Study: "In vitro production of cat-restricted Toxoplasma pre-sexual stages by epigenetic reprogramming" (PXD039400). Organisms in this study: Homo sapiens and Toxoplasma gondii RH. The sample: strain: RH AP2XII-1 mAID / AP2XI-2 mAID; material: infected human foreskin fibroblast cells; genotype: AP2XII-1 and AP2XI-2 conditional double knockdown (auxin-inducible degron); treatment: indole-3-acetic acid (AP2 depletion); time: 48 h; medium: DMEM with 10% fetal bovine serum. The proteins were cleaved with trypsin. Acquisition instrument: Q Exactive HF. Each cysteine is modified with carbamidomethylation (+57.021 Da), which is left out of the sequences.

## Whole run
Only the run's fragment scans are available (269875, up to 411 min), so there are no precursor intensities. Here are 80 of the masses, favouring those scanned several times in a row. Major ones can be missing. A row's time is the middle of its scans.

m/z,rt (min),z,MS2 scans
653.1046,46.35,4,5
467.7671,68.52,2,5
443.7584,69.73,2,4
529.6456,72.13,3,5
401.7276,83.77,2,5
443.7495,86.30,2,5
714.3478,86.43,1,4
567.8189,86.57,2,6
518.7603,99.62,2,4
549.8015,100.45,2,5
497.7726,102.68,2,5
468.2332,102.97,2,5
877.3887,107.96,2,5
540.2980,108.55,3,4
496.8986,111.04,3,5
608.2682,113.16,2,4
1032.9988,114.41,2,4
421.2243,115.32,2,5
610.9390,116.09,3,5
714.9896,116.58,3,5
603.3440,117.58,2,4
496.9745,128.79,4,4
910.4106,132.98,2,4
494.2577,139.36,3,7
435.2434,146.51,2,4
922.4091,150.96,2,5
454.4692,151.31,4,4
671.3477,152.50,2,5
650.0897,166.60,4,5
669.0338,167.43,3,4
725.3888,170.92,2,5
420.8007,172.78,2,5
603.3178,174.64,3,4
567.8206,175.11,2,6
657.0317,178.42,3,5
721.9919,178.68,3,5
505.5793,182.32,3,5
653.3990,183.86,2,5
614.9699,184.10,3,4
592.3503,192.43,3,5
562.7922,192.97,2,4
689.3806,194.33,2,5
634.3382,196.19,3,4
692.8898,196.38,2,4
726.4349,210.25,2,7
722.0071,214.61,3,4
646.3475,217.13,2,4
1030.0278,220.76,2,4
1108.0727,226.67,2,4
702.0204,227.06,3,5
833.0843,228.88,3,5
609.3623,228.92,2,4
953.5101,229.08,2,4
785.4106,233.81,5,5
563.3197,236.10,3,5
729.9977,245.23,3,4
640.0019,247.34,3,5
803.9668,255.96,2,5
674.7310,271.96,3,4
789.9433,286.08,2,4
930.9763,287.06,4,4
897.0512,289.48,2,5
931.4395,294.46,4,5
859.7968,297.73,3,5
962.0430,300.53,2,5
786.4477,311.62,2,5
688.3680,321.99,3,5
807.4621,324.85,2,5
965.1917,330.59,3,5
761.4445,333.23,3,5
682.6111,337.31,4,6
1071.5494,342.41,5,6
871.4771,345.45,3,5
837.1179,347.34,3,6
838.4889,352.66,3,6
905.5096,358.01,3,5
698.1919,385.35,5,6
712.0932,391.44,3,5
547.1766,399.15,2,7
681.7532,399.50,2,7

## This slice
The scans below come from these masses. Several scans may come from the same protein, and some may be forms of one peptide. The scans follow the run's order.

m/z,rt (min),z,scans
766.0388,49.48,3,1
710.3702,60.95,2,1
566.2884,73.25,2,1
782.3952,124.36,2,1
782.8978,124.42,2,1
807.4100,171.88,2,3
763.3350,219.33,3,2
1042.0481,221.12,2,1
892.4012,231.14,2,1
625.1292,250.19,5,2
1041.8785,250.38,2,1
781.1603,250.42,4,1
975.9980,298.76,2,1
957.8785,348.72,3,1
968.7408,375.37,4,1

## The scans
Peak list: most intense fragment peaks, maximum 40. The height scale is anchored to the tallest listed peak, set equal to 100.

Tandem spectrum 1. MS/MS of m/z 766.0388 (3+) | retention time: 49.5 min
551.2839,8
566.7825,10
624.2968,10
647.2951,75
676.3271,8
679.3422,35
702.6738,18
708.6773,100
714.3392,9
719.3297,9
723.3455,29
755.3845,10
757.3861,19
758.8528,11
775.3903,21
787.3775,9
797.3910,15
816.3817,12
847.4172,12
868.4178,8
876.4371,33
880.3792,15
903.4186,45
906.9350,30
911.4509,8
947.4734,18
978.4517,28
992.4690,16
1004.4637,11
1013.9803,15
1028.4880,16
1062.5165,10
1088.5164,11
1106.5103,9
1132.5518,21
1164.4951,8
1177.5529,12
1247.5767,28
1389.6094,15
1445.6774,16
Assigned peaks: y6 (647.2951) | y7 (775.3903) | y8 (876.4371) | y9 (947.4734) | y12 (1132.5518) | y12^2 (566.7825) | y13 (1247.5767) | y13^2 (624.2968) | y15 (1445.6774) | y15^2 (723.3455) | y16^2 (758.8528) | y17^2 (787.3775) | y21^2 (1013.9803) | y21^3 (676.3271) | y22^2 (1062.5165) | y22^3 (708.6773) | y7-H2O (757.3861) | y15-H2O^2 (714.3392) | PPLQD internal (551.2839)
Proposed sequence: ATPPLQDGAPTN(deam)GGAATKPSCGAR
Estimated confidence: probable
From: Putative transmembrane protein (BN1205_004590, B9PPR4, Toxoplasma gondii)

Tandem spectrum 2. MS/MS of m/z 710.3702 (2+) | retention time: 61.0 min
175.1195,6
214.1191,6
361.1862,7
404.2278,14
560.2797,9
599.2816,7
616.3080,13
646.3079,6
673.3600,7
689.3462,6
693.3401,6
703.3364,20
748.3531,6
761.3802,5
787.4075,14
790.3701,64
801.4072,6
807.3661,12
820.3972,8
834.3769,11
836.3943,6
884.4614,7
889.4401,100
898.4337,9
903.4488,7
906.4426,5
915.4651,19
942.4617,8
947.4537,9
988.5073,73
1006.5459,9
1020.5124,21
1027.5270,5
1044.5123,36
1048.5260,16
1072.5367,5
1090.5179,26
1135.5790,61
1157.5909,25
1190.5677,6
Assigned peaks: y1 (175.1195) | y3 (404.2278) | y5 (616.3080) | y6 (703.3364) | y7 (790.3701) | y8 (889.4401) | y9 (988.5073) | y10 (1135.5790) | b3 (214.1191) | y5-NH3 (599.2816) | AAAF internal (361.1862)
Proposed sequence: AAAAFVVSSPDQTR
Estimated confidence: confident
From: AMP-activated protein kinase subunit, putative (BN1205_091690, V4ZG55, Toxoplasma gondii)

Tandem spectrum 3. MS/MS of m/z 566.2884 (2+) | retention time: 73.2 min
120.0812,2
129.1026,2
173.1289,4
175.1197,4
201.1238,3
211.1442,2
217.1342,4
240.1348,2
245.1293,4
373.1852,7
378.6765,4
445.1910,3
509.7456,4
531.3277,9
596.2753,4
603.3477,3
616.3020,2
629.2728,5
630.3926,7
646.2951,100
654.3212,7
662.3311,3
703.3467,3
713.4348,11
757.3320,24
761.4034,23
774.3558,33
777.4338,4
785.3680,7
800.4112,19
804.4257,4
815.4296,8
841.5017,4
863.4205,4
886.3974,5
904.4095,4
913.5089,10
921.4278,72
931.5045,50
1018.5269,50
Assigned peaks: y1 (175.1197) | y5 (646.2951) | y6 (774.3558) | y7 (921.4278) | y8^2 (509.7456) | b2 (211.1442) | y5-NH3 (629.2728) | y6-NH3 (757.3320) | y6-H2O^2 (378.6765) | y7-NH3 (904.4095) | PF-CO internal (217.1342) | PF internal (245.1293) | PFQ internal (373.1852) | immonium F (120.0812)
Proposed sequence: LPFQPMQDR
Estimated confidence: confident
From: Putative transmembrane protein (BN1205_004590, B9PPR4, Toxoplasma gondii)

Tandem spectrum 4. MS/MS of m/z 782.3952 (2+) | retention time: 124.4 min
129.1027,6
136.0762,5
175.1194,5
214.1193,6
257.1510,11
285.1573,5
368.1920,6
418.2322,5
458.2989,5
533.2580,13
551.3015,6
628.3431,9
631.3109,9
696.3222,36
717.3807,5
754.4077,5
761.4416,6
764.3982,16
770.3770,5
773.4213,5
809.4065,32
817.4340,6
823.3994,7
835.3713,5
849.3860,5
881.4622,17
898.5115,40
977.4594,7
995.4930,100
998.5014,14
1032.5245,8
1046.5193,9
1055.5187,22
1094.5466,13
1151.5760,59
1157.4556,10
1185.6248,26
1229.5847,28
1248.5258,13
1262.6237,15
Assigned peaks: y4 (418.2322) | y5 (533.2580) | y6 (696.3222) | y7 (809.4065) | y8 (995.4930) | y9 (1094.5466) | y10 (1151.5760) | b3 (214.1193) | b4 (285.1573) | y11-H2O^2 (631.3109) | a2 (129.1027) | immonium Y (136.0762)
Proposed sequence: GVGAQGVWLYDEAAK
Estimated confidence: confident
From: AMP-activated protein kinase subunit, putative (BN1205_091690, V4ZG55, Toxoplasma gondii)

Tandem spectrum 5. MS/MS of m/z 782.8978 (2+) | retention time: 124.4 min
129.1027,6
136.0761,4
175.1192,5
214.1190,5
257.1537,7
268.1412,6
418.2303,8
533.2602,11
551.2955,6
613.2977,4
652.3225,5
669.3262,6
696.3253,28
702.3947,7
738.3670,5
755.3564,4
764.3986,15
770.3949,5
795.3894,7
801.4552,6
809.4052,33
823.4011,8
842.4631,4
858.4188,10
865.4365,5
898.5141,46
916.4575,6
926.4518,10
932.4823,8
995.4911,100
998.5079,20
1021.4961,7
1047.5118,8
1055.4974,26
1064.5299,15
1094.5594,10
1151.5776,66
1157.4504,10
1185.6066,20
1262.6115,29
Assigned peaks: y4 (418.2303) | y5 (533.2602) | y6 (696.3253) | y7 (809.4052) | y8 (995.4911) | y9 (1094.5594) | y10 (1151.5776) | b3 (214.1190) | y11-NH3 (1262.6115) | b7-H2O (551.2955) | b8-NH3 (738.3670) | a2 (129.1027) | immonium Y (136.0761)
Proposed sequence: GVGAQGVWLYDEAAK with an M+1 precursor
Estimated confidence: confident
From: AMP-activated protein kinase subunit, putative (BN1205_091690, V4ZG55, Toxoplasma gondii)

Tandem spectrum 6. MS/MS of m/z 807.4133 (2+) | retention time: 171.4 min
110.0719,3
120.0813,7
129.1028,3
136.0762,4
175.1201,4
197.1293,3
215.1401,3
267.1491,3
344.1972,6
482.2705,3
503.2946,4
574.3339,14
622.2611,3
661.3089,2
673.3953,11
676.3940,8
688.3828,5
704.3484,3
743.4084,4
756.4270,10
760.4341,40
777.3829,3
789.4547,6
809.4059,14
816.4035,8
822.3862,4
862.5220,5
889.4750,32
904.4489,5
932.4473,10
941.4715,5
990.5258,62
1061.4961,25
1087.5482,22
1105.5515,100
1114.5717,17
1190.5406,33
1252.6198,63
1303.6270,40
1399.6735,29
Assigned peaks: y1 (175.1201) | y4 (503.2946) | y5 (574.3339) | y6 (673.3953) | y7 (760.4341) | y8 (889.4750) | y9 (990.5258) | y10 (1105.5515) | y11 (1252.6198) | b2 (215.1401) | y7-NH3 (743.4084) | y10-H2O (1087.5482) | b2-H2O (197.1293) | b3-H2O (344.1972) | immonium F (120.0813)
Proposed sequence: LTFFDTESVALQSR
Estimated confidence: confident
From: Putative transmembrane protein (BN1205_004590, B9PPR4, Toxoplasma gondii)

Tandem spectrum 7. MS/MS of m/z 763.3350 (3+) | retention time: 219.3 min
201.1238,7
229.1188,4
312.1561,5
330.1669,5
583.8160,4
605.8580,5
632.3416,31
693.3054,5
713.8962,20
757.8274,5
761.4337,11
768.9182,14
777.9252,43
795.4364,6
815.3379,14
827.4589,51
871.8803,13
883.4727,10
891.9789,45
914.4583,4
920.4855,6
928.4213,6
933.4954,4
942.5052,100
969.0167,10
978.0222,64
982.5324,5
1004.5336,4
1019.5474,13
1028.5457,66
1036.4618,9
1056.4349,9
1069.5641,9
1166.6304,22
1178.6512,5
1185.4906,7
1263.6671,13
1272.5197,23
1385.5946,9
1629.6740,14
Assigned peaks: y8 (1056.4349) | y9 (1185.4906) | y10 (1272.5197) | y11 (1385.5946) | y11^2 (693.3054) | y12^2 (757.8274) | y13 (1629.6740) | y13^2 (815.3379) | y14^2 (871.8803) | y15^2 (928.4213) | y17^2 (1036.4618)
Proposed sequence: SESELIDELSEDFDRSECK
Estimated confidence: confident
From: Calpastatin (CAST, P20810, Homo sapiens)

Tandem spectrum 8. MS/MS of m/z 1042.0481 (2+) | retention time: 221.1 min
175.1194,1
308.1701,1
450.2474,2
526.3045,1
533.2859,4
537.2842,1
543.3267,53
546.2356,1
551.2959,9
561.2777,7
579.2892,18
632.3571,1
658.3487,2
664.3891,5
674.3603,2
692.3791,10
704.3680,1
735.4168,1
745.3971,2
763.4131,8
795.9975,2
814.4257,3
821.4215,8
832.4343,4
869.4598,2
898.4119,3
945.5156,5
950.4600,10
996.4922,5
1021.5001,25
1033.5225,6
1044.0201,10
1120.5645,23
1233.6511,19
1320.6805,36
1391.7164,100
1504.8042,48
Assigned peaks: y1 (175.1194) | y5 (543.3267) | y6 (658.3487) | y7 (821.4215) | y8 (950.4600) | y9 (1021.5001) | y10 (1120.5645) | y11 (1233.6511) | y12 (1320.6805) | y13 (1391.7164) | y14 (1504.8042) | b6 (579.2892) | b7 (692.3791) | b8 (763.4131) | y5-NH3 (526.3045) | b6-H2O (561.2777) | b7-H2O (674.3603) | b8-H2O (745.3971) | b9-H2O (832.4343) | b10-H2O (945.5156) | b14-H2O^2 (704.3680) | a6 (551.2959) | a8 (735.4168) | parent-NH3^2 (1033.5225) | GHI internal (308.1701)
Proposed sequence: ELAAGHIASLVAEYDPVATR
Estimated confidence: confident
From: Putative transmembrane protein (BN1205_004590, B9PPR4, Toxoplasma gondii)

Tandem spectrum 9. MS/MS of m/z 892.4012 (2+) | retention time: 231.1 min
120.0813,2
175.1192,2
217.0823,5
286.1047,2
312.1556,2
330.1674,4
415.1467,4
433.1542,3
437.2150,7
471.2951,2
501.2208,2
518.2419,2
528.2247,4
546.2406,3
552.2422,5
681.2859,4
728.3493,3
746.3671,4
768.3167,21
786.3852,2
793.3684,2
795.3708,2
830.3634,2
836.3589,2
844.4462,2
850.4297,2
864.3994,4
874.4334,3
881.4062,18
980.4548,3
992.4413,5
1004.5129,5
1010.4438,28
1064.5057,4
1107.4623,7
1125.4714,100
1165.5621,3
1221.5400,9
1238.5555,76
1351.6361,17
Compared with scan 7, the neutral mass is about 504.20 Da lighter. Shifted by that mass: that scan's y8 to 552.2422 (y4 here), y9 to 681.2859 (y5 here), y10 to 768.3167 (y6 here), y11 to 881.4062 (y7 here), y13 to 1125.4714 (y9 here).
Assigned peaks: y1 (175.1192) | y3 (437.2150) | y4 (552.2422) | y5 (681.2859) | y6 (768.3167) | y7 (881.4062) | y8 (1010.4438) | y9 (1125.4714) | y10 (1238.5555) | y11 (1351.6361) | b2 (217.0823) | b4 (433.1542) | b5 (546.2406) | y8-H2O (992.4413) | y9-H2O (1107.4623) | y10-NH3 (1221.5400) | b3-H2O (286.1047) | b4-H2O (415.1467) | SEL-H2O internal (312.1556) | SEL internal (330.1674) | immonium F (120.0813)
Proposed sequence: SESELIDELSEDFDR
Estimated confidence: confident
From: Calpastatin (CAST, P20810, Homo sapiens)

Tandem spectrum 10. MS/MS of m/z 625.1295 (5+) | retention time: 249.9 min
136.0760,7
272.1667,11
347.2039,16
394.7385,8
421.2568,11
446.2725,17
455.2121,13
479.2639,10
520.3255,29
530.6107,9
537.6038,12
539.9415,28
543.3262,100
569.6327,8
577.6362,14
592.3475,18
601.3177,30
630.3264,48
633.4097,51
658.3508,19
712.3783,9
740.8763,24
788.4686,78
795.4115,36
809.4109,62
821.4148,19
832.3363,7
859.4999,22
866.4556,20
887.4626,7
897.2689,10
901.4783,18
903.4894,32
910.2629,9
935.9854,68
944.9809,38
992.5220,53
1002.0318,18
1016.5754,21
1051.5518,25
Against scan 8, the neutral mass is about 1038.53 Da heavier. Shared peaks include scan 8's y5, y6 and y7.
Assigned peaks: y3 (347.2039) | y4 (446.2725) | y5 (543.3262) | y5^2 (272.1667) | y6 (658.3508) | y7 (821.4148) | b12^2 (712.3783) | b13^2 (740.8763) | b14^2 (809.4109) | b14^3 (539.9415) | b15^3 (577.6362) | b16^2 (901.4783) | b16^3 (601.3177) | b17^2 (944.9809) | b17^3 (630.3264) | b17-H2O^2 (935.9854) | b18-H2O^2 (992.5220) | immonium Y (136.0760)
Proposed sequence: LFHQELDRELAAGHIASLVAEYDPVATR
Estimated confidence: probable
From: Putative transmembrane protein (BN1205_004590, B9PPR4, Toxoplasma gondii)
Another precursor seems to contribute: HIVAVLPEIDPVLFQGK, charge 3, m/z 625.70; its peaks: b4 (421.2568) | y4 (479.2639) | b5 (520.3255) | y5 (592.3475) | b6 (633.4097) | y7 (788.4686) | b8 (859.4999) | y8 (903.4894) | y9 (1016.5754)

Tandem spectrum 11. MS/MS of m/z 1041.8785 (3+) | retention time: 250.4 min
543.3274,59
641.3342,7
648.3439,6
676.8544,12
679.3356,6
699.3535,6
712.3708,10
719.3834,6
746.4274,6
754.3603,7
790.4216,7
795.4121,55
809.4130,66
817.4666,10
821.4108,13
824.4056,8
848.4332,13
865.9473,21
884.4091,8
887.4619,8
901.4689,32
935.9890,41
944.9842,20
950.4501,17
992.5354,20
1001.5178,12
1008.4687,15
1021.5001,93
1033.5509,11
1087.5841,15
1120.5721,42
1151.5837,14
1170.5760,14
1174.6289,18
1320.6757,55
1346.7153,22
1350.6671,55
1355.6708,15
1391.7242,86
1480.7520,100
Assigned peaks: y5 (543.3274) | y7 (821.4108) | y8 (950.4501) | y9 (1021.5001) | y10 (1120.5721) | y12 (1320.6757) | y13 (1391.7242) | b10^2 (641.3342) | b11^2 (676.8544) | b12^2 (712.3708) | b13 (1480.7520) | b14^2 (809.4130) | b15^2 (865.9473) | b16^2 (901.4689) | b17^2 (944.9842) | b18^2 (1001.5178) | y20-NH3^2 (1033.5509) | b17-H2O^2 (935.9890) | b18-H2O^2 (992.5354)
Proposed sequence: LFHQELDRELAAGHIASLVAEYDPVATR with an M+2 precursor
Estimated confidence: probable
From: Putative transmembrane protein (BN1205_004590, B9PPR4, Toxoplasma gondii)

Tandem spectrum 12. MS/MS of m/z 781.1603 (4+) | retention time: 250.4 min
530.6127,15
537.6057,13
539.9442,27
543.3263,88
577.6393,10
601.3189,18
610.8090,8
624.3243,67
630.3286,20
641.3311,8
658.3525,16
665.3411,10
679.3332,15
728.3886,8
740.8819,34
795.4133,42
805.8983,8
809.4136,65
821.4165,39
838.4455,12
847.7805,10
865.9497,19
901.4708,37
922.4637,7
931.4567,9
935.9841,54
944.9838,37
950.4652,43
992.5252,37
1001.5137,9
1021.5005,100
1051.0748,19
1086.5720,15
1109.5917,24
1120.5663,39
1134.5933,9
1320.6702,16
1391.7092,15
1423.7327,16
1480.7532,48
Same neutral mass as scan 10, in a different charge state and at about the same time. Recurring here: that scan's b15^3, b16^2, b16^3, b17^2, b17^3, y5, y6 and y7.
Assigned peaks: y5 (543.3263) | y6 (658.3525) | y7 (821.4165) | y8 (950.4652) | y9 (1021.5005) | y10 (1120.5663) | y12 (1320.6702) | y13 (1391.7092) | b10^2 (641.3311) | b12 (1423.7327) | b13 (1480.7532) | b13^2 (740.8819) | b14^2 (809.4136) | b14^3 (539.9442) | b15^2 (865.9497) | b15^3 (577.6393) | b16^2 (901.4708) | b16^3 (601.3189) | b17^2 (944.9838) | b17^3 (630.3286) | b18^2 (1001.5137) | b19^2 (1051.0748) | b20^2 (1086.5720) | b17-H2O^2 (935.9841) | b18-H2O^2 (992.5252)
Proposed sequence: LFHQELDRELAAGHIASLVAEYDPVATR
Estimated confidence: probable
From: Putative transmembrane protein (BN1205_004590, B9PPR4, Toxoplasma gondii)

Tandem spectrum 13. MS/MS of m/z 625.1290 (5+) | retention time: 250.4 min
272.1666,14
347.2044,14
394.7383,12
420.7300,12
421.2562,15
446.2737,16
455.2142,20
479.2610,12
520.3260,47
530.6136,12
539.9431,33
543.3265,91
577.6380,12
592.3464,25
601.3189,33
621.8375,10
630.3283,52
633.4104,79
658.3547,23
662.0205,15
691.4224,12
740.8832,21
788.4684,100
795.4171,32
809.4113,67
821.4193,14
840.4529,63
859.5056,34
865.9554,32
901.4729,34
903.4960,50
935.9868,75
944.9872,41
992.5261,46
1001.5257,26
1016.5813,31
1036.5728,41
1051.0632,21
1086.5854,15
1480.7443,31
Same precursor as scan 10. Recurring here: that scan's b17^2, b17^3, y3, y4, y5, y5^2, y6 and y7.
Assigned peaks: y3 (347.2044) | y4 (446.2737) | y5 (543.3265) | y5^2 (272.1666) | y6 (658.3547) | y7 (821.4193) | b13 (1480.7443) | b13^2 (740.8832) | b14^2 (809.4113) | b14^3 (539.9431) | b15^2 (865.9554) | b15^3 (577.6380) | b16^2 (901.4729) | b16^3 (601.3189) | b17^2 (944.9872) | b17^3 (630.3283) | b18^2 (1001.5257) | b19^2 (1051.0632) | b20^2 (1086.5854) | b17-H2O^2 (935.9868) | b18-H2O^2 (992.5261)
Proposed sequence: LFHQELDRELAAGHIASLVAEYDPVATR
Estimated confidence: probable
From: Putative transmembrane protein (BN1205_004590, B9PPR4, Toxoplasma gondii)
Another precursor seems to contribute: HIVAVLPEIDPVLFQGK, charge 3, m/z 625.70; its peaks: b4 (421.2562) | y4 (479.2610) | b5 (520.3260) | y5 (592.3464) | b6 (633.4104) | y7 (788.4684) | b8 (859.5056) | y8 (903.4960) | y9 (1016.5813)

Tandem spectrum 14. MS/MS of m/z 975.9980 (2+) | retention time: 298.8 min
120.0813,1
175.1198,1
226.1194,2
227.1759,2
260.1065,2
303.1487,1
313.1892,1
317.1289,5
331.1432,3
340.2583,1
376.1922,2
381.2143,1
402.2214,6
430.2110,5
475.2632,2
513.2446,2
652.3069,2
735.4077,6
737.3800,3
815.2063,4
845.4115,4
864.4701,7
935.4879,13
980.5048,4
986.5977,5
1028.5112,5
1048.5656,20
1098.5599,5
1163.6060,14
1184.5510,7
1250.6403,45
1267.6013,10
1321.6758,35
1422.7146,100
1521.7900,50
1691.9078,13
Assigned peaks: y1 (175.1198) | y4 (376.1922) | y5 (475.2632) | y7 (735.4077) | y8 (864.4701) | y9 (935.4879) | y10 (1048.5656) | y11 (1163.6060) | y12 (1250.6403) | y13 (1321.6758) | y14 (1422.7146) | y15 (1521.7900) | y17 (1691.9078) | b2 (260.1065) | b3 (317.1289) | b4 (430.2110) | CGI internal (331.1432) | immonium F (120.0813)
Proposed sequence: VCGIVTASDLAEFLVGSGR
Estimated confidence: probable
From: AMP-activated protein kinase subunit, putative (BN1205_091690, V4ZG55, Toxoplasma gondii)

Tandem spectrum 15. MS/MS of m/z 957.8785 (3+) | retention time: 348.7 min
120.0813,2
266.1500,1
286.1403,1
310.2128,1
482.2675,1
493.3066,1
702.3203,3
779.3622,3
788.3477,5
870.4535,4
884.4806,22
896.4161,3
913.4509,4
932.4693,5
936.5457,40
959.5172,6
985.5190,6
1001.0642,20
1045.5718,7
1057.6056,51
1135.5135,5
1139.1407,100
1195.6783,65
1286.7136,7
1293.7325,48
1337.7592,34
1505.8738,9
Assigned peaks: y16^2 (936.5457) | y17^2 (1001.0642) | y18^2 (1057.6056) | y19^2 (1139.1407) | y20^2 (1195.6783) | y22^2 (1293.7325) | b3 (286.1403) | b5 (482.2675) | PVL internal (310.2128)
Proposed sequence: TPSPVLYIEPNRPPLEALLLQLQNR
Estimated confidence: probable
From: AMP-activated protein kinase subunit, putative (BN1205_091690, V4ZG55, Toxoplasma gondii)

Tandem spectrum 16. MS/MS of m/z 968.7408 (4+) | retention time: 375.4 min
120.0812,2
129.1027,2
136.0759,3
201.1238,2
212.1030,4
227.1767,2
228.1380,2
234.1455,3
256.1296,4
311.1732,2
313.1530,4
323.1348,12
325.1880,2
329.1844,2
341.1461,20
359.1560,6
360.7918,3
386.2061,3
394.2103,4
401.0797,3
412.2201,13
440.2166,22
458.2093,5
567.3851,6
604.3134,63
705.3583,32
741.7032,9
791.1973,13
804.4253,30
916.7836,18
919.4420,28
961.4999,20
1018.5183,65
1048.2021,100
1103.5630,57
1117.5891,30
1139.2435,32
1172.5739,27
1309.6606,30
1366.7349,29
Assigned peaks: y2 (234.1455) | y5 (604.3134) | y6 (705.3583) | y7 (804.4253) | y8 (919.4420) | y9 (1018.5183) | y10 (1117.5891) | b4 (359.1560) | y1-H2O (129.1027) | y7-NH3^2 (394.2103) | b4-H2O (341.1461) | b5-H2O (440.2166) | TV internal (201.1238) | PN internal (212.1030) | LL internal (227.1767) | PNL internal (325.1880) | SPNL internal (412.2201) | VTPC internal (458.2093) | immonium F (120.0812)
Proposed sequence: EGATVSSVSPNLLFQHVVQFFSHNEVVDVTPCLSK
Estimated confidence: possible
From: AMP-activated protein kinase subunit, putative (BN1205_091690, V4ZG55, Toxoplasma gondii), if the peptide is right

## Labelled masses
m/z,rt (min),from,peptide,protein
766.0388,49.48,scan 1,ATPPLQDGAPTN(deam)GGAATKPSCGAR,Putative transmembrane protein (B9PPR4)
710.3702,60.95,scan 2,AAAAFVVSSPDQTR,"AMP-activated protein kinase subunit, putative (V4ZG55)"
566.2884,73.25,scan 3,LPFQPMQDR,Putative transmembrane protein (B9PPR4)
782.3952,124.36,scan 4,GVGAQGVWLYDEAAK,"AMP-activated protein kinase subunit, putative (V4ZG55)"
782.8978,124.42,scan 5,GVGAQGVWLYDEAAK with an M+1 precursor,"AMP-activated protein kinase subunit, putative (V4ZG55)"
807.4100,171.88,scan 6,LTFFDTESVALQSR,Putative transmembrane protein (B9PPR4)
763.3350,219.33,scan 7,SESELIDELSEDFDRSECK,CAST
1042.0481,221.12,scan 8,ELAAGHIASLVAEYDPVATR,Putative transmembrane protein (B9PPR4)
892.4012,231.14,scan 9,SESELIDELSEDFDR,CAST
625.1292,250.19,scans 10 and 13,LFHQELDRELAAGHIASLVAEYDPVATR,Putative transmembrane protein (B9PPR4)
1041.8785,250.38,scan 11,LFHQELDRELAAGHIASLVAEYDPVATR with an M+2 precursor,Putative transmembrane protein (B9PPR4)
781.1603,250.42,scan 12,LFHQELDRELAAGHIASLVAEYDPVATR,Putative transmembrane protein (B9PPR4)
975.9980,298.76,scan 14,VCGIVTASDLAEFLVGSGR,"AMP-activated protein kinase subunit, putative (V4ZG55)"
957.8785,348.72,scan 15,TPSPVLYIEPNRPPLEALLLQLQNR,"AMP-activated protein kinase subunit, putative (V4ZG55)"
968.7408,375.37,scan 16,EGATVSSVSPNLLFQHVVQFFSHNEVVDVTPCLSK (uncertain),"AMP-activated protein kinase subunit, putative (V4ZG55), if the peptide is right"

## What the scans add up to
- Scans 1, 3, 6, 8, 10, 11, 12 and 13: 5 peptides of Putative transmembrane protein (BN1205_004590, B9PPR4, Toxoplasma gondii). These scans cover residues 2-25, 65-78 and 87-123 of its 126 residues.
- Scans 2, 4, 5, 14 and 15: 4 peptides of AMP-activated protein kinase subunit, putative (BN1205_091690, V4ZG55, Toxoplasma gondii). These scans cover residues 274-288, 475-499, 636-649 and 782-800 of its 924 residues. Scan 16 may belong here too.
- Scans 7 and 9: 2 peptides of Calpastatin (CAST, P20810, Homo sapiens). These scans cover residues 364-382 of its 708 residues.